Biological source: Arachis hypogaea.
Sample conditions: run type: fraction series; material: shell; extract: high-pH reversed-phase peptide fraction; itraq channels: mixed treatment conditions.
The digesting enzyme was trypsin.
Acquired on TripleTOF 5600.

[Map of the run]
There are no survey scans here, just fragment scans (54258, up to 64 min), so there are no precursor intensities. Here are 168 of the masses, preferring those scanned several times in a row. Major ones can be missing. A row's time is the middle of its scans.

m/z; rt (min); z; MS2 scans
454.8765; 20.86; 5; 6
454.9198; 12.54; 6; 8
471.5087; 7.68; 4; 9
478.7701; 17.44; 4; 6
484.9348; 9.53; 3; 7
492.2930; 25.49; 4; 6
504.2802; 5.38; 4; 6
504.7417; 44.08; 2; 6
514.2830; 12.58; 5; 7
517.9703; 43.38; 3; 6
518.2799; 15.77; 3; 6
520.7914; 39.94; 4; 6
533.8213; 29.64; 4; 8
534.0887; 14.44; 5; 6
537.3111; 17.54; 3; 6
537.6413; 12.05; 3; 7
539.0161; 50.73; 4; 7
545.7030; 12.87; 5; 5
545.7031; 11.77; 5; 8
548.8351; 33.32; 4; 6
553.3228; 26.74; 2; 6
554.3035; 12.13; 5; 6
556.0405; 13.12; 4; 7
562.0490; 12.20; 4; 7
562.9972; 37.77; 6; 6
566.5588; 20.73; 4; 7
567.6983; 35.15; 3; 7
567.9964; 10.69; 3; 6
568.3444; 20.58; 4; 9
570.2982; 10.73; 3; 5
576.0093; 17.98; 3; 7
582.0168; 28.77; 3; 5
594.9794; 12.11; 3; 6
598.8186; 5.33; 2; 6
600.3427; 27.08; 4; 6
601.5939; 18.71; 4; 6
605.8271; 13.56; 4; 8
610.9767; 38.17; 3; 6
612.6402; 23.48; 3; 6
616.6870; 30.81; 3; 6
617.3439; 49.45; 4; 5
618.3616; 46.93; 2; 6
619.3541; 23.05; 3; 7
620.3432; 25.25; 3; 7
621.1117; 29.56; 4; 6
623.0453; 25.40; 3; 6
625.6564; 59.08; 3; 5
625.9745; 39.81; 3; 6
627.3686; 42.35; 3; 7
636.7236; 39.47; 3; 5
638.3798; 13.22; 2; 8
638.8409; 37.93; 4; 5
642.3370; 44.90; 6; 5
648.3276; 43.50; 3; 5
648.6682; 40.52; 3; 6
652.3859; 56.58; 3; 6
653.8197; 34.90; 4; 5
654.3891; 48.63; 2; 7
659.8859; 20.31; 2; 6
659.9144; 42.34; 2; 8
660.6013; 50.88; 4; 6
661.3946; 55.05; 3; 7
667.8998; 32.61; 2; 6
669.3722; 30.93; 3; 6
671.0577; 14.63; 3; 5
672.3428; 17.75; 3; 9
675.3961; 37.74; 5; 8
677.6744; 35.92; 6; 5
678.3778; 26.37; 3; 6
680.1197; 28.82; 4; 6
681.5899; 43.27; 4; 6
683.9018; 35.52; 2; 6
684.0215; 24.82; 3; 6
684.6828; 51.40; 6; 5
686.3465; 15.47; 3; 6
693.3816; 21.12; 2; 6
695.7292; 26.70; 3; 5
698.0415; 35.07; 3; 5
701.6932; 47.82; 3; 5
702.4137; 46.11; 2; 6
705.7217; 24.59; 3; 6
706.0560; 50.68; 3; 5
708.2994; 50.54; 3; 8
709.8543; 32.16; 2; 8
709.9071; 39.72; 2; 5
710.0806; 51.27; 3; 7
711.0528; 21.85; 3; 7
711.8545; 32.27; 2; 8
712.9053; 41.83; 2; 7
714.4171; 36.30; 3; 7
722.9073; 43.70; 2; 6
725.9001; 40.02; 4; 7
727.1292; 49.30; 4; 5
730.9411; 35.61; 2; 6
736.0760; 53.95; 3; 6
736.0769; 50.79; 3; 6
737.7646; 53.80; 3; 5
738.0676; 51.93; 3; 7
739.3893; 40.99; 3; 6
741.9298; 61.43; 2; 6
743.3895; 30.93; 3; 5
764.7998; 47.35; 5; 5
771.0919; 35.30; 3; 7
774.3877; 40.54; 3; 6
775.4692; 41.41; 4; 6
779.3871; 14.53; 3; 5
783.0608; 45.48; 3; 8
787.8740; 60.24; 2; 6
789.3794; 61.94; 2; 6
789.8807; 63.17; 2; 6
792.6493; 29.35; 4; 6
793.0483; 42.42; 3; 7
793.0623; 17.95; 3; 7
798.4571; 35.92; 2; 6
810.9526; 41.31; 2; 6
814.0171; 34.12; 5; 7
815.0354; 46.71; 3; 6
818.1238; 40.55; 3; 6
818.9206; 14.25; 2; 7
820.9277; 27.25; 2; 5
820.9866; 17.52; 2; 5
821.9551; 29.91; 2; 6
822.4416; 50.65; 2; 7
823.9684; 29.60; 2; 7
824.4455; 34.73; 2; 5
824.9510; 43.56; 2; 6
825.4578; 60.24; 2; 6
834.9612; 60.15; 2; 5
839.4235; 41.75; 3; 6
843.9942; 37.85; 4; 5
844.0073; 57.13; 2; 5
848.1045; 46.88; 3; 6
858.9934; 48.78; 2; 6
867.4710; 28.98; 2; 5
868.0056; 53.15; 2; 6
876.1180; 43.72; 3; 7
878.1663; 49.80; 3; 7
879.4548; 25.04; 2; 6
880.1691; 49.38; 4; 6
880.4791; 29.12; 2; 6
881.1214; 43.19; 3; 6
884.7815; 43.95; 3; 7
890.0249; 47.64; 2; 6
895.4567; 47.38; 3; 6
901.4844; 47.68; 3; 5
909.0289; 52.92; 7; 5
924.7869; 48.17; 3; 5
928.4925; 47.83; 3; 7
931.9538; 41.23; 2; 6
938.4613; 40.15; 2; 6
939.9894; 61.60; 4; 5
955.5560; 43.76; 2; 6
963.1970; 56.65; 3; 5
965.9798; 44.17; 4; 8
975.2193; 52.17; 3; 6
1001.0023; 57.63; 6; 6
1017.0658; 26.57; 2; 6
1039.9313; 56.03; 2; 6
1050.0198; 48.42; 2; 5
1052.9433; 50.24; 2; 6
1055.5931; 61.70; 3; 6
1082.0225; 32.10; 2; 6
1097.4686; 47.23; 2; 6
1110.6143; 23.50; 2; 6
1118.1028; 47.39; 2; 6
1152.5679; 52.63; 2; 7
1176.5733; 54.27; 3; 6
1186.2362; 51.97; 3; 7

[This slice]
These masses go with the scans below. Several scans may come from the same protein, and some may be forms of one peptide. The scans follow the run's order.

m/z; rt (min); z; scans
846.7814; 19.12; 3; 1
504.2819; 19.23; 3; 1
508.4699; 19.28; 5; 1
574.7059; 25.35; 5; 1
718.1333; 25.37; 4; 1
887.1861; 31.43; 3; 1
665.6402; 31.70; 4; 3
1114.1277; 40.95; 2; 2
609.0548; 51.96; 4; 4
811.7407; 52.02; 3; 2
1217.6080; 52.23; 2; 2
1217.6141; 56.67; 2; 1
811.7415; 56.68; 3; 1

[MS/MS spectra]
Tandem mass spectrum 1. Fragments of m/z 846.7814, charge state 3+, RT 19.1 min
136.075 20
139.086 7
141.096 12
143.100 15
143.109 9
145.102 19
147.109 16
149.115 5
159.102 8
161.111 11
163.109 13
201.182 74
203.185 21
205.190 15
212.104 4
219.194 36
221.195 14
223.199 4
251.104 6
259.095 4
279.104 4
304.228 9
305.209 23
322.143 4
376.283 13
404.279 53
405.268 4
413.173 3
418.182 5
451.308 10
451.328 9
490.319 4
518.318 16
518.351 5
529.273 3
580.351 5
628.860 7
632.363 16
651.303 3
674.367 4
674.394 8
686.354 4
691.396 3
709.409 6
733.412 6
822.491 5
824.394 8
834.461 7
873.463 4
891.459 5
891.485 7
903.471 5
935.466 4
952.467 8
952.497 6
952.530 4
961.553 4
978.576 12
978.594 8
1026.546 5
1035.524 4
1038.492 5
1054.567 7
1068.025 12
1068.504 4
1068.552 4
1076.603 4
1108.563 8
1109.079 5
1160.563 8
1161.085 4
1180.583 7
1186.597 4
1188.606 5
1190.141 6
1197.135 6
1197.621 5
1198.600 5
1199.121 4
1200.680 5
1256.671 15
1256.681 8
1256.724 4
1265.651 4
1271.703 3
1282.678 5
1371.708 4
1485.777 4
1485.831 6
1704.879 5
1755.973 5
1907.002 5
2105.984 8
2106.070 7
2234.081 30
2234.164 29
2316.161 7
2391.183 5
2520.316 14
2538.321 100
Peak assignments: 580.351 y2 +EK(+304.21), 709.409 y3 +E, 822.491 y4 +L, 978.594 y5 +R, 1256.681 y7 +YD, 1371.708 y8 +D, 686.354 y8++, 1704.879 y11 +GYI, 903.471 y12++ +T, 1907.002 y13 +T, 1068.025 y15++ +NN, 404.279 b1 +(+304.21)-V, 518.318 b2 +N, 632.363 b3 +N, 733.412 b4 +T, 834.461 b5 +T, 891.485 b6 +G, 1054.567 b7 +Y, 1282.678 b9 +ID, 691.396 y3-H2O, 961.553 y5-NH3, 1076.603 y6-NH3, 873.463 b6-H2O, 1265.651 b9-NH3, 1035.524 b15-H2O++, 376.283 a1, 2538.321 precursor, 322.143 internal TGY, 136.075 imm(Y)
Rank 1: (+304.21)-VNNTTGYIDYDRLEEK(+304.21) (0.99)
Protein: Serine hydroxymethyltransferase (Ahy_B03g061764, A0A444ZRW6)

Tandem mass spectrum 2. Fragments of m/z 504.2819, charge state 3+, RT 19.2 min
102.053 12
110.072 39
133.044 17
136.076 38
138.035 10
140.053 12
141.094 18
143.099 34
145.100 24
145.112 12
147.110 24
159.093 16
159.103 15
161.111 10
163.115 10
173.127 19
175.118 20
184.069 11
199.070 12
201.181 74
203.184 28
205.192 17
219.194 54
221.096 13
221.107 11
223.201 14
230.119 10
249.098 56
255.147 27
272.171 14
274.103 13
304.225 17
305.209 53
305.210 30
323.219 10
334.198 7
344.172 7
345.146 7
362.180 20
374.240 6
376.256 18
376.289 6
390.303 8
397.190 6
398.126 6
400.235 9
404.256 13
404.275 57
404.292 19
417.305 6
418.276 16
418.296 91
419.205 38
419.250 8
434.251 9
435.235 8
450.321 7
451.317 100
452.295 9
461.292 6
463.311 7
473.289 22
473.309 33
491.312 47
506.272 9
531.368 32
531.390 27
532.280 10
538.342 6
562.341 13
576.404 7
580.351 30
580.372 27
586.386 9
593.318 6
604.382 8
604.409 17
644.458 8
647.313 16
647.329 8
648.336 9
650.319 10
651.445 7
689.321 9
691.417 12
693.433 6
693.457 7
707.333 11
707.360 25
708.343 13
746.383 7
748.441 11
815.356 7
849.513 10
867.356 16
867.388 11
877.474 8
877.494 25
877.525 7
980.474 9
Peak assignments: 175.118 y1 +R, 272.171 y2 +P, 435.235 y3 +Y, 506.272 y4 +A, 650.319 y6 +GS, 707.360 y7 +G, 867.388 y8 +C(+57.02), 980.474 y9 +I, 418.296 b1 +(+304.21)-L, 531.390 b2 +I, 644.458 b3 +I, 255.147 y2-NH3, 390.303 a1, 133.044 imm(C(cam)), 136.076 imm(Y), 305.210 whole tag
Rank 1: (+304.21)-LIIC(+57.02)GGSAYPR (0.99)
Protein: Serine hydroxymethyltransferase (Ahy_B03g061764, A0A444ZRW6)

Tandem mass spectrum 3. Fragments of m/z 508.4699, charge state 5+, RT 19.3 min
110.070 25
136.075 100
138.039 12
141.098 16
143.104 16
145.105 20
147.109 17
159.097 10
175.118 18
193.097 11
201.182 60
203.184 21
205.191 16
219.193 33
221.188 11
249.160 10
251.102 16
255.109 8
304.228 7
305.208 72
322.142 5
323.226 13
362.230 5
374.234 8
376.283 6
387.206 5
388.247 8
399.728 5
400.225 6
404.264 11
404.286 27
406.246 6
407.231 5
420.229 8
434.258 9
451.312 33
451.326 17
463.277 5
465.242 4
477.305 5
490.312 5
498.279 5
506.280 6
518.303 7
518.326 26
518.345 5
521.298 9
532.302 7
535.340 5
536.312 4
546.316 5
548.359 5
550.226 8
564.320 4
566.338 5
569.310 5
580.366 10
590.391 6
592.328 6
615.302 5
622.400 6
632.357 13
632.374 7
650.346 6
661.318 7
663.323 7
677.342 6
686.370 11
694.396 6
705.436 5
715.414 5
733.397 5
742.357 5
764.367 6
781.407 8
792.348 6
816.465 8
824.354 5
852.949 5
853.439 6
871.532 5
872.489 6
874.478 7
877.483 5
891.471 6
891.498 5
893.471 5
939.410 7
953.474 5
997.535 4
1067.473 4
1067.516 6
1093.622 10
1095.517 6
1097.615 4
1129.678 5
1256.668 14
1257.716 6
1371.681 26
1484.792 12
Same neutral mass as scan 1, at another charge and at about the same time. Shared peaks include scan 1's b1, b2, b3, b6, y7, y8 and y8++.
Peak assignments: 451.312 y1 +K(+304.21), 580.366 y2 +E, 1093.622 y6, 1256.668 y7 +Y, 1371.681 y8 +D, 686.370 y8++, 1484.792 y9 +I, 852.949 y11++ +GY, 404.286 b1 +(+304.21)-V, 518.326 b2 +N, 632.374 b3 +N, 891.471 b6 +TTG, 677.342 y8-H2O++, 715.414 b4-H2O, 816.465 b5-H2O, 874.478 b6-NH3, 376.283 a1, 322.142 internal TGY, 550.226 internal DYDR, 136.075 imm(Y)
Rank 1: (+304.21)-VNNTTGYIDYDRLEEK(+304.21) (0.99)
Protein: Serine hydroxymethyltransferase (Ahy_B03g061764, A0A444ZRW6)

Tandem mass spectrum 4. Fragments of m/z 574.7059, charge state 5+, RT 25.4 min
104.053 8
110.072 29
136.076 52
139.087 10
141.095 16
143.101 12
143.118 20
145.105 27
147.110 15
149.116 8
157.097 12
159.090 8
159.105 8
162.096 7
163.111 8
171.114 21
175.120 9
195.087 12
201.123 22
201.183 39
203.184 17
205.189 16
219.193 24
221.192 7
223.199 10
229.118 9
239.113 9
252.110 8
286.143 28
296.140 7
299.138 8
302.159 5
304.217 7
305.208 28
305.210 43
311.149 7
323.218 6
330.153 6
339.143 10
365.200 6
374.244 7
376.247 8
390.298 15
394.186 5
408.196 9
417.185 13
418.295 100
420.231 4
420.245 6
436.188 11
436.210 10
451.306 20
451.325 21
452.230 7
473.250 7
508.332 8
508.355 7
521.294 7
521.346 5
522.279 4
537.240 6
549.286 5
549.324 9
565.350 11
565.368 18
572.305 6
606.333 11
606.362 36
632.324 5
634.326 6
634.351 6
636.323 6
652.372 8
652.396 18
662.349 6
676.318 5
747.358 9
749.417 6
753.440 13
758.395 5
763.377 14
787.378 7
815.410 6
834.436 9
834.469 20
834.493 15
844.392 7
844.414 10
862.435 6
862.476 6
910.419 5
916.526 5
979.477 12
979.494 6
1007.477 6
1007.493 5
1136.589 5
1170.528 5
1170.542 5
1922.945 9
Peak assignments: 451.325 y1 +K(+304.21), 508.332 y2 +G, 565.368 y3 +G, 652.396 y4 +S, 753.440 y5 +T, 1136.589 y8 +GYY, 1922.945 y16, 418.295 b1 +(+304.21)-I, 606.362 b3 +MG, 834.469 b5 +LD, 390.298 a1, 521.346 a2, 252.110 internal GGH, 339.143 internal SGGH, 104.053 imm(M), 110.072 imm(H), 136.076 imm(Y), 305.210 whole tag
Rank 1: (+304.21)-IMGLDLPSGGHLTHGYYTSGGK(+304.21) (0.90)
Protein: Serine hydroxymethyltransferase (Ahy_B03g061764, A0A444ZRW6)

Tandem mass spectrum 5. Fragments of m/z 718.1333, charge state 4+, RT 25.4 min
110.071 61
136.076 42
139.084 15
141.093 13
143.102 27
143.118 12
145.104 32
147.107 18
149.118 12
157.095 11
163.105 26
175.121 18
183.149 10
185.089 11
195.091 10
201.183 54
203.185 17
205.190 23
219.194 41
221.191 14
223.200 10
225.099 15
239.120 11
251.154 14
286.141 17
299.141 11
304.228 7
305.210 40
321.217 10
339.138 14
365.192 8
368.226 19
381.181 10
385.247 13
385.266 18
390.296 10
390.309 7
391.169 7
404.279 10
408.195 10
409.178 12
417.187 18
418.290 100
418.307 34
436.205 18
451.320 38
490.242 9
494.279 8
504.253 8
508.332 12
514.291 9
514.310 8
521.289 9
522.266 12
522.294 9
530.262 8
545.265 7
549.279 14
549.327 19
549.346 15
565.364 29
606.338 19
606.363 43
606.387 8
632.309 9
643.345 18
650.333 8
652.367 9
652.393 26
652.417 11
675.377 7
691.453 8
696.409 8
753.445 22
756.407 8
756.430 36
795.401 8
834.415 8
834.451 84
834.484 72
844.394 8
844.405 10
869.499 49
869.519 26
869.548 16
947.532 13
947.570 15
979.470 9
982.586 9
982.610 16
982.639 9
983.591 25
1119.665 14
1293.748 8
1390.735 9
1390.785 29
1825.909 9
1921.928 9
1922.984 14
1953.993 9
The same neutral mass as scan 4, in a different charge state and at about the same time. Shared peaks include scan 4's b3, b5, y1, y2, y3, y4, y5 and y16.
Peak assignments: 451.320 y1 +K(+304.21), 508.332 y2 +G, 565.364 y3 +G, 652.393 y4 +S, 753.445 y5 +T, 1825.909 y15, 1922.984 y16 +P, 418.290 b1 +(+304.21)-I, 549.346 b2 +M, 606.363 b3 +G, 834.484 b5 +LD, 947.570 b6 +L, 1953.993 b16, 368.226 y5-H2O++, 390.296 a1, 286.141 internal GLD, 365.192 internal GGHL, 549.279 internal PSGGHL, 110.071 imm(H), 136.076 imm(Y)
Rank 1: (+304.21)-IMGLDLPSGGHLTHGYYTSGGK(+304.21) (0.99)
Protein: Serine hydroxymethyltransferase (Ahy_B03g061764, A0A444ZRW6)

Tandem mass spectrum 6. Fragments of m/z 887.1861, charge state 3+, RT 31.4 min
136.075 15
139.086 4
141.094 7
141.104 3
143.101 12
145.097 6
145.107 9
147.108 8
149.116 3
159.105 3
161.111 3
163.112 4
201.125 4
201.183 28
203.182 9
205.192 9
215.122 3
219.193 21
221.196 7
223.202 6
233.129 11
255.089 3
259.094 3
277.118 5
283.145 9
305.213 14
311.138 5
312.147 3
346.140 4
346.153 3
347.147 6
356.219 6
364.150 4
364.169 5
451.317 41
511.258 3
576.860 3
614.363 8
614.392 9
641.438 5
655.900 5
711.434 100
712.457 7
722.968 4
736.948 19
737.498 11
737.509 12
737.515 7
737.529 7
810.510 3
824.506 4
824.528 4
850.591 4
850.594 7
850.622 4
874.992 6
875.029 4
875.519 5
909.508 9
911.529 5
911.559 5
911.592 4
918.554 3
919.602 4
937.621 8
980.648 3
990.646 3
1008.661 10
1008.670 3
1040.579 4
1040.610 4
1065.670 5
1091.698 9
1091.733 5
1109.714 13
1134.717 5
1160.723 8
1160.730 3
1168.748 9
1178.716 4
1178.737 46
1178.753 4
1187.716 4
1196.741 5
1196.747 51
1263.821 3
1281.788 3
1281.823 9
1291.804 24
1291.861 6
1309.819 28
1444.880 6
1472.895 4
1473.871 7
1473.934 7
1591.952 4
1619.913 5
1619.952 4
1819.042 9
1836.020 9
Peak assignments: 451.317 y1 +K(+304.21), 614.392 y2 +Y, 711.434 y3 +P, 356.219 y3++, 824.528 y4 +L, 911.559 y5 +S, 1040.579 y6 +E, 737.515 b1 +(+304.21)-K(+304.21), 850.594 b2 +I, 937.621 b3 +S, 1008.670 b4 +A, 1109.714 b5 +T, 1196.747 b6 +S, 1309.819 b7 +I, 1472.895 b8 +Y, 736.948 b8++, 1619.952 b9 +F, 874.992 b10++ +E, 1836.020 b11 +S, 919.602 b3-H2O, 990.646 b4-H2O, 1091.698 b5-H2O, 1178.737 b6-H2O, 1291.804 b7-H2O, 1819.042 b11-NH3, 909.508 b11-H2O++, 1168.748 a6, 1281.823 a7, 201.125 internal IS, 277.118 internal FE, 283.145 internal YF-CO, 311.138 internal YF, 346.140 internal FES-H2O, 364.150 internal FES, 511.258 internal SIYF, 136.075 imm(Y), 305.213 whole tag
Rank 1: (+304.21)-K(+304.21)ISATSIYFESLPYK(+304.21) (0.99)
Protein: Serine hydroxymethyltransferase (Ahy_B03g061764, A0A444ZRW6)

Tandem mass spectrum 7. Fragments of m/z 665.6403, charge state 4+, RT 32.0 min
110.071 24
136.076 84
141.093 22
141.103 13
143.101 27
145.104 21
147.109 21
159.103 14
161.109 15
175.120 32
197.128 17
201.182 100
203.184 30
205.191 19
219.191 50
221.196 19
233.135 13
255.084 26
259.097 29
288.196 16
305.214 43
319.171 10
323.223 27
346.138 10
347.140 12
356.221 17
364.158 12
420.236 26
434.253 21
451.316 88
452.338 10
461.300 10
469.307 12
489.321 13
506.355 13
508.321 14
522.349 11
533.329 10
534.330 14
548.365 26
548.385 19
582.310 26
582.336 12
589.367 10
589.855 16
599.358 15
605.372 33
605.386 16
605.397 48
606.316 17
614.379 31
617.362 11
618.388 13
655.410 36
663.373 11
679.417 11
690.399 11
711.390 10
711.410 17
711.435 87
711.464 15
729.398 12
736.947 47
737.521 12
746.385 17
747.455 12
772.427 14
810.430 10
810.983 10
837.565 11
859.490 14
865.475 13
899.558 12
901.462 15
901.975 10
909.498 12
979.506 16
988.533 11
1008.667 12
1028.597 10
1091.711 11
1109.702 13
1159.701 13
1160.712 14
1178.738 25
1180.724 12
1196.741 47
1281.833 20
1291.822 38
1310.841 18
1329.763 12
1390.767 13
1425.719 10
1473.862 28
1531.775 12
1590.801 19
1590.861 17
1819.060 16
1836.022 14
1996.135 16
Same neutral mass as scan 6, in a different charge state. Recurring here: that scan's b5, b6, b8++, b11, y1, y2, y3 and y3++.
Peak assignments: 451.316 y1 +K(+304.21), 614.379 y2 +Y, 711.435 y3 +P, 356.221 y3++, 737.521 b1 +(+304.21)-K(+304.21), 1008.667 b4 +ISA, 1109.702 b5 +T, 1196.741 b6 +S, 655.410 b7++ +I, 736.947 b8++ +Y, 1836.022 b11 +FES, 1091.711 b5-H2O, 1178.738 b6-H2O, 1291.822 b7-H2O, 909.498 b11-H2O++, 136.076 imm(Y)
Rank 1: (+304.21)-K(+304.21)ISATSIYFESLPYK(+304.21) (0.99)
Protein: Serine hydroxymethyltransferase (Ahy_B03g061764, A0A444ZRW6)

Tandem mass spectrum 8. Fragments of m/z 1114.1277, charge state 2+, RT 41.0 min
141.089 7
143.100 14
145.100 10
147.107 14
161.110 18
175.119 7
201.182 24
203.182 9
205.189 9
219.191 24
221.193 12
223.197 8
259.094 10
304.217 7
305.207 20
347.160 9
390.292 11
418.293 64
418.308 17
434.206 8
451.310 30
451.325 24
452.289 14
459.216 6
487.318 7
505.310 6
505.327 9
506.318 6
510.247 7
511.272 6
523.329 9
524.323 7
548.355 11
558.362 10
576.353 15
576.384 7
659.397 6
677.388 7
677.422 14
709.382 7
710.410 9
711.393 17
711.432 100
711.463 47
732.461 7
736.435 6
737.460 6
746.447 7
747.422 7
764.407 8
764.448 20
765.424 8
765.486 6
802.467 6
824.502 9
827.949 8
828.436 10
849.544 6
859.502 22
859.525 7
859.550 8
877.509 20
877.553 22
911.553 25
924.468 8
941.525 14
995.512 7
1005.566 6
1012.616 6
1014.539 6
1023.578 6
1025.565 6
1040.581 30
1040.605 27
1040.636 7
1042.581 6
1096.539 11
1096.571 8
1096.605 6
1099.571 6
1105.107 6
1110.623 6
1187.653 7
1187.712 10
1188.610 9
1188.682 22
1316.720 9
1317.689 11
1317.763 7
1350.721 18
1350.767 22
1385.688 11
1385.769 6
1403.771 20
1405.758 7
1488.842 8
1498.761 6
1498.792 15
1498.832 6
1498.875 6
Against scan 7, the neutral mass is about 432.29 Da lighter. Recurring here: scan 7's y1 and y3. Moved by the same mass: that scan's b5 to 677.422 (b4 here), b6 to 764.448 (b5 here).
Peak assignments: 451.325 y1 +K(+304.21), 711.432 y3 +PY, 824.502 y4 +L, 911.553 y5 +S, 1350.721 y8 +YFE, 418.293 b1 +(+304.21)-I, 505.327 b2 +S, 677.422 b4 +AT, 764.448 b5 +S, 1040.581 b7 +IY, 1187.653 b8 +F, 1316.720 b9 +E, 1023.578 y6-NH3, 487.318 b2-H2O, 558.362 b3-H2O, 659.397 b4-H2O, 746.447 b5-H2O, 859.525 b6-H2O, 1498.792 b11-H2O, 1105.107 precursor-H2O++
Rank 1: (+304.21)-ISATSIYFESLPYK(+304.21) (0.99)
Protein: Serine hydroxymethyltransferase (Ahy_B03g061764, A0A444ZRW6)

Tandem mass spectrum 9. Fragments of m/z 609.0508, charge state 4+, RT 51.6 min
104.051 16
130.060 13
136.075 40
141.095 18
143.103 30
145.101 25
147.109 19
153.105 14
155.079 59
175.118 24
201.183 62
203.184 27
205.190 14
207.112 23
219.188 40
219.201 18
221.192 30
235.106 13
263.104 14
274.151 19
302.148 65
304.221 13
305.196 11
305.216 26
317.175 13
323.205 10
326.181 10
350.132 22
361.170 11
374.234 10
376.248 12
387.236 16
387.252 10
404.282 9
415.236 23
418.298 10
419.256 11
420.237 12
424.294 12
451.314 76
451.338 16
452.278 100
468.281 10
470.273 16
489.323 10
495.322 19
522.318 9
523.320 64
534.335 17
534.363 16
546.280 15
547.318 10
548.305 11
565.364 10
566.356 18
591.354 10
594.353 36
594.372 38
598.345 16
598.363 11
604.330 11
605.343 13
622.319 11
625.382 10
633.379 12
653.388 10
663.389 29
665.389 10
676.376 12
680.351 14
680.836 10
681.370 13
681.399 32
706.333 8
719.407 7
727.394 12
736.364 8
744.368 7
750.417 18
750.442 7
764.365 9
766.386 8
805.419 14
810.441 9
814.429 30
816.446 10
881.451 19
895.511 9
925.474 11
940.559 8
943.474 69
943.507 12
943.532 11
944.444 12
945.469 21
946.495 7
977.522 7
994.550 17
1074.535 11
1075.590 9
Peak assignments: 451.314 y1 +K(+304.21), 598.345 y2 +M(+15.99), 727.394 y3 +E, 814.429 y4 +S, 945.469 y5 +M, 680.351 y9++, 452.278 b1 +(+304.21)-F, 523.320 b2 +A, 594.353 b3 +A, 681.399 b4 +S, 943.474 b6 +FD, 1074.535 b7 +M, 994.550 y6-CH4SO, 663.389 b4-H2O, 810.441 b5-H2O, 925.474 b6-H2O, 424.294 a1, 495.322 a2, 566.356 a3, 653.388 a4, 302.148 internal PGF, 350.132 internal SFD, 415.236 internal PGFL, 104.051 imm(M)
Rank 1: (+304.21)-FAASFDMPGFLMSEM(+15.99)K(+304.21) (0.90)
Protein: Serine hydroxymethyltransferase (Ahy_B03g061764, A0A444ZRW6)

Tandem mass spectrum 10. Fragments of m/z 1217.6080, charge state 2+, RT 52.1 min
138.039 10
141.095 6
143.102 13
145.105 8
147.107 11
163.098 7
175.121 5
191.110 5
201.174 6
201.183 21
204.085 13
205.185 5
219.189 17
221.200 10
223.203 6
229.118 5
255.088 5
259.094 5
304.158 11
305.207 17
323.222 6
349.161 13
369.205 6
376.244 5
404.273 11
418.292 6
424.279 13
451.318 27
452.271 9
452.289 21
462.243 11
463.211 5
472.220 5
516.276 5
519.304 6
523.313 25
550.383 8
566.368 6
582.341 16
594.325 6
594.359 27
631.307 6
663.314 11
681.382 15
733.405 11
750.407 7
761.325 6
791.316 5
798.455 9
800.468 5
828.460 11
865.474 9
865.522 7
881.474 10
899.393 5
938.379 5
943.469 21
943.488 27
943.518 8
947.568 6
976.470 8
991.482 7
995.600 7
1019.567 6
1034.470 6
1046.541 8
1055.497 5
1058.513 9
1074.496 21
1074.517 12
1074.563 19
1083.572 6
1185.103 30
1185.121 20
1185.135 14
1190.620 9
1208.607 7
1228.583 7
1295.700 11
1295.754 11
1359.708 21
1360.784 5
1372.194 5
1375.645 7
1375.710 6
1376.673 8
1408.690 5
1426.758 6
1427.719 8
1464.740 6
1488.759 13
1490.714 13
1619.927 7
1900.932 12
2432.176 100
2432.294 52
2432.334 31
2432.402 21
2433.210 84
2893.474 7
Peak assignments: 451.318 y1 +K(+304.21), 1359.708 y9, 1490.714 y10 +M, 991.482 y15++, 452.289 b1 +(+304.21)-F, 523.313 b2 +A, 594.359 b3 +A, 681.382 b4 +S, 828.460 b5 +F, 943.488 b6 +D, 1074.517 b7 +M, 1228.583 b9 +PG, 1375.645 b10 +F, 1488.759 b11 +L, 881.474 y5-CH4SO, 1295.700 y9-CH4SO, 424.279 a1, 566.368 a3, 800.468 a5, 1208.607 precursor-NH3++, 2433.210 precursor
Rank 1: (+304.21)-FAASFDMPGFLMSEM(+15.99)K(+304.21) picked at isotope +1 (0.55) or (+304.21)-FAASFDMPGFLM(+15.99)SEMK(+304.21) picked at isotope +1 (0.45)
Protein: Serine hydroxymethyltransferase (Ahy_B03g061764, A0A444ZRW6)

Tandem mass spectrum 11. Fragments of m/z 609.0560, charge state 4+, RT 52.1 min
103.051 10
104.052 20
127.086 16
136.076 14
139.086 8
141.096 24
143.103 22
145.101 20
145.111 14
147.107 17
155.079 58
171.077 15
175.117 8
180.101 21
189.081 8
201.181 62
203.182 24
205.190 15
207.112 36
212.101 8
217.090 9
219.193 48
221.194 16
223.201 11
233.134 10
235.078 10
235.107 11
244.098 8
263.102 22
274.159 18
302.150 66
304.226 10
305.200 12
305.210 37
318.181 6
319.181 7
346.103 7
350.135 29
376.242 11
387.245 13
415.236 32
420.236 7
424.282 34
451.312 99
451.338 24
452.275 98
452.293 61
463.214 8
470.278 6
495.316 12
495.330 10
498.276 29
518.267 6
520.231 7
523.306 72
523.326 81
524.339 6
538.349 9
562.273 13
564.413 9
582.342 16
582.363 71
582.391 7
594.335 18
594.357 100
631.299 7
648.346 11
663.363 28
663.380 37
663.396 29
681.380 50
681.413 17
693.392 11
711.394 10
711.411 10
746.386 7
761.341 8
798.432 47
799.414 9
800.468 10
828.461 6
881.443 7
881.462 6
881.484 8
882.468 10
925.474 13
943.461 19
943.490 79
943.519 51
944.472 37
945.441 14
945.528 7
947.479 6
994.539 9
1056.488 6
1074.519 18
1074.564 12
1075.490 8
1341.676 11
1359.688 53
The same precursor as scan 9 and at about the same time. A modification may sit on another residue here, which would move the fragments between the two sites. Shared peaks include that scan's b1, b2, b3, b6, b7 and y1.
Peak assignments: 451.312 y1 +K(+304.21), 582.363 y2 +M, 711.394 y3 +E, 798.432 y4 +S, 1359.688 y9, 452.275 b1 +(+304.21)-F, 523.326 b2 +A, 594.357 b3 +A, 681.380 b4 +S, 828.461 b5 +F, 943.490 b6 +D, 1074.519 b7 +M, 693.392 y3-H2O, 881.462 y5-CH4SO, 1341.676 y9-H2O, 663.380 b4-H2O, 925.474 b6-H2O, 424.282 a1, 495.330 a2, 302.150 internal PGF, 318.181 internal GFL, 350.135 internal SFD, 415.236 internal PGFL, 104.052 imm(M), 305.210 whole tag
Rank 1: (+304.21)-FAASFDMPGFLM(+15.99)SEMK(+304.21) (0.95)
Protein: Serine hydroxymethyltransferase (Ahy_B03g061764, A0A444ZRW6)

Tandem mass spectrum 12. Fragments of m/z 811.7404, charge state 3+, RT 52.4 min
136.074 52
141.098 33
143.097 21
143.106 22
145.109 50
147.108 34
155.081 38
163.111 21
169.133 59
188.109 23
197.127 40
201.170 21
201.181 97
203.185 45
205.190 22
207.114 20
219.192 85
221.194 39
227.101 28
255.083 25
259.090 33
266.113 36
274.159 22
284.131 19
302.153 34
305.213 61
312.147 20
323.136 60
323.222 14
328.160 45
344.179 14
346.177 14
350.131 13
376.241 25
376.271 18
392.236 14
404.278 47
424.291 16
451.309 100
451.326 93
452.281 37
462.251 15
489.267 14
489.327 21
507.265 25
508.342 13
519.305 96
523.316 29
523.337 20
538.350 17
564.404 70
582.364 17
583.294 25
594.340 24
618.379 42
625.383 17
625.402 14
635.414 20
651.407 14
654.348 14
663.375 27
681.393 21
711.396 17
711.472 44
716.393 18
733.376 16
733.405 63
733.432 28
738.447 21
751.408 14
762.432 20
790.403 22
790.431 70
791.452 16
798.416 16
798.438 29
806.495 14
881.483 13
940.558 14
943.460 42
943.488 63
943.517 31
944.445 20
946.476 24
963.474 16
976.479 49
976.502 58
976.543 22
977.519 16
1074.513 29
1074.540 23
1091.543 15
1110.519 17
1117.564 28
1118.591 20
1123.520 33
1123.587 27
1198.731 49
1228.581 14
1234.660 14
Same neutral mass as scan 11, at another charge and at about the same time. Shared peaks include scan 11's b1, b2, b4, b6, b7, y2, y3 and y4.
Peak assignments: 451.326 y1 +K(+304.21), 582.364 y2 +M, 711.396 y3 +E, 798.438 y4 +S, 452.281 b1 +(+304.21)-F, 523.316 b2 +A, 681.393 b4 +AS, 943.488 b6 +FD, 1074.513 b7 +M, 1228.581 b9 +PG, 663.375 b4-H2O, 424.291 a1, 305.213 whole tag
Rank 1: (+304.21)-FAASFDMPGFLM(+15.99)SEMK(+304.21) (0.90)
Protein: Serine hydroxymethyltransferase (Ahy_B03g061764, A0A444ZRW6)

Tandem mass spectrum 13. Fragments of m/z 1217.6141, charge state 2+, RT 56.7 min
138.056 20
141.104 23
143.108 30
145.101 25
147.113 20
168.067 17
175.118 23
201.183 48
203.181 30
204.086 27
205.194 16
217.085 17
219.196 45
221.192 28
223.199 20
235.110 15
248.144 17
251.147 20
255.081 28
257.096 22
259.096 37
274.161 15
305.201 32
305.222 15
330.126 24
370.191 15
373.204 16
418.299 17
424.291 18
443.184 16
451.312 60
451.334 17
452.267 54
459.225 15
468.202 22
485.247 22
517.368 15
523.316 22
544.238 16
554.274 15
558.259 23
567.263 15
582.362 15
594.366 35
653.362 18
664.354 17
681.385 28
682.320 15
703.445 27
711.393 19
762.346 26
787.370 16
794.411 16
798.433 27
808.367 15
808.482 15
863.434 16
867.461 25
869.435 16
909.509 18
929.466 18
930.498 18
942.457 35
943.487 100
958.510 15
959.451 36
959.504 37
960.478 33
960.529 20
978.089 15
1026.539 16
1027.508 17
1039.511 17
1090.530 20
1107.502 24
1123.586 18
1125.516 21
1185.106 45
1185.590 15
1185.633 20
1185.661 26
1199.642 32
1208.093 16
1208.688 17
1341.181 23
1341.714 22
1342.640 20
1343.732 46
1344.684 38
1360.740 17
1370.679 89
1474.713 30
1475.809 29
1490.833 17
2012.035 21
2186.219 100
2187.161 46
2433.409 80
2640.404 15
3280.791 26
Peak assignments: 451.312 y1 +K(+304.21), 582.362 y2 +M, 711.393 y3 +E, 798.433 y4 +S, 929.466 y5 +M, 523.316 b2 +(+304.21)-FA, 594.366 b3 +A, 681.385 b4 +S, 943.487 b6 +FD, 1090.530 b7 +M(+15.99), 424.291 a1, 1185.106 precursor-CH4SO++, 1208.093 precursor-H2O++
Rank 1: (+304.21)-FAASFDM(+15.99)PGFLMSEMK(+304.21) picked at isotope +1 (0.90)
Protein: Serine hydroxymethyltransferase (Ahy_B03g061764, A0A444ZRW6)

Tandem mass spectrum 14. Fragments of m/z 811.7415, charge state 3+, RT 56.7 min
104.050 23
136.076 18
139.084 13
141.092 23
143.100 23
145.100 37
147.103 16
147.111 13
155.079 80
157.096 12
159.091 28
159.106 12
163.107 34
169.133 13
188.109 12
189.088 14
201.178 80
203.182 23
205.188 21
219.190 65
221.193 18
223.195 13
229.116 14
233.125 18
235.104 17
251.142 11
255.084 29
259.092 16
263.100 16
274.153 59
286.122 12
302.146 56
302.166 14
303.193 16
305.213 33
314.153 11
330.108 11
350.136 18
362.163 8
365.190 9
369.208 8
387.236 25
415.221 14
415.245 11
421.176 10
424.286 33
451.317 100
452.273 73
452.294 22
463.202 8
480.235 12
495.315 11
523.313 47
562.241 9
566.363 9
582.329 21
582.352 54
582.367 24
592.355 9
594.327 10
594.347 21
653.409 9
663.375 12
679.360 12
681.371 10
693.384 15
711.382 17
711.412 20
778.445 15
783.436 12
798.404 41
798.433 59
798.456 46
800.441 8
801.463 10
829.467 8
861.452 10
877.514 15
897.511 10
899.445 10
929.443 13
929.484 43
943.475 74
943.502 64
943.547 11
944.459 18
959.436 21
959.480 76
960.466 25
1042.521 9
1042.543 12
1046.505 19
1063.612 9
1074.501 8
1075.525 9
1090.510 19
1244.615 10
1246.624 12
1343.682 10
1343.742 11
Same precursor as scan 12, but 4 min later. A modification may sit on another residue here, which would move the fragments between the two sites. Shared peaks include that scan's b1, b2, b6, y1, y2, y3 and y4.
Peak assignments: 451.317 y1 +K(+304.21), 582.352 y2 +M, 711.412 y3 +E, 798.433 y4 +S, 929.484 y5 +M, 1042.543 y6 +L, 1246.624 y8 +GF, 1343.682 y9 +P, 452.273 b1 +(+304.21)-F, 523.313 b2 +A, 594.347 b3 +A, 681.371 b4 +S, 943.475 b6 +FD, 1090.510 b7 +M(+15.99), 1244.615 b9 +PG, 693.384 y3-H2O, 663.375 b4-H2O, 424.286 a1, 495.315 a2, 566.363 a3, 302.146 internal PGF, 104.050 imm(M)
Rank 1: (+304.21)-FAASFDM(+15.99)PGFLMSEMK(+304.21) (0.98)
Protein: Serine hydroxymethyltransferase (Ahy_B03g061764, A0A444ZRW6)

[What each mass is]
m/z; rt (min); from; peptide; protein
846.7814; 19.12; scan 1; (+304.21)-VNNTTGYIDYDRLEEK(+304.21); Serine hydroxymethyltransferase (A0A444ZRW6)
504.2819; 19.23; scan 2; (+304.21)-LIIC(+57.02)GGSAYPR; Serine hydroxymethyltransferase (A0A444ZRW6)
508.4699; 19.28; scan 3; (+304.21)-VNNTTGYIDYDRLEEK(+304.21); Serine hydroxymethyltransferase (A0A444ZRW6)
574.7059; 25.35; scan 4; (+304.21)-IMGLDLPSGGHLTHGYYTSGGK(+304.21); Serine hydroxymethyltransferase (A0A444ZRW6)
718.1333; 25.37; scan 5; (+304.21)-IMGLDLPSGGHLTHGYYTSGGK(+304.21); Serine hydroxymethyltransferase (A0A444ZRW6)
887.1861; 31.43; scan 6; (+304.21)-K(+304.21)ISATSIYFESLPYK(+304.21); Serine hydroxymethyltransferase (A0A444ZRW6)
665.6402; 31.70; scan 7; (+304.21)-K(+304.21)ISATSIYFESLPYK(+304.21); Serine hydroxymethyltransferase (A0A444ZRW6)
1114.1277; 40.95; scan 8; (+304.21)-ISATSIYFESLPYK(+304.21); Serine hydroxymethyltransferase (A0A444ZRW6)
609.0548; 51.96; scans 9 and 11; (+304.21)-FAASFDMPGFLM(+15.99)SEMK(+304.21); Serine hydroxymethyltransferase (A0A444ZRW6)
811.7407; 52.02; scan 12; (+304.21)-FAASFDMPGFLM(+15.99)SEMK(+304.21); Serine hydroxymethyltransferase (A0A444ZRW6)
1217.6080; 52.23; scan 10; (+304.21)-FAASFDMPGFLMSEM(+15.99)K(+304.21) picked at isotope +1 (site uncertain); Serine hydroxymethyltransferase (A0A444ZRW6)
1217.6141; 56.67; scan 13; (+304.21)-FAASFDM(+15.99)PGFLMSEMK(+304.21) picked at isotope +1; Serine hydroxymethyltransferase (A0A444ZRW6)
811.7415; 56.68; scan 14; (+304.21)-FAASFDM(+15.99)PGFLMSEMK(+304.21); Serine hydroxymethyltransferase (A0A444ZRW6)

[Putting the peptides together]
- Scans 1, 2, 3, 4, 5, 6, 7, 8, 9, 10, 11, 12, 13 and 14: 6 peptides of Serine hydroxymethyltransferase (Ahy_B03g061764, A0A444ZRW6). These scans cover residues 124-176, 184-194 and 456-471 of its 474 residues.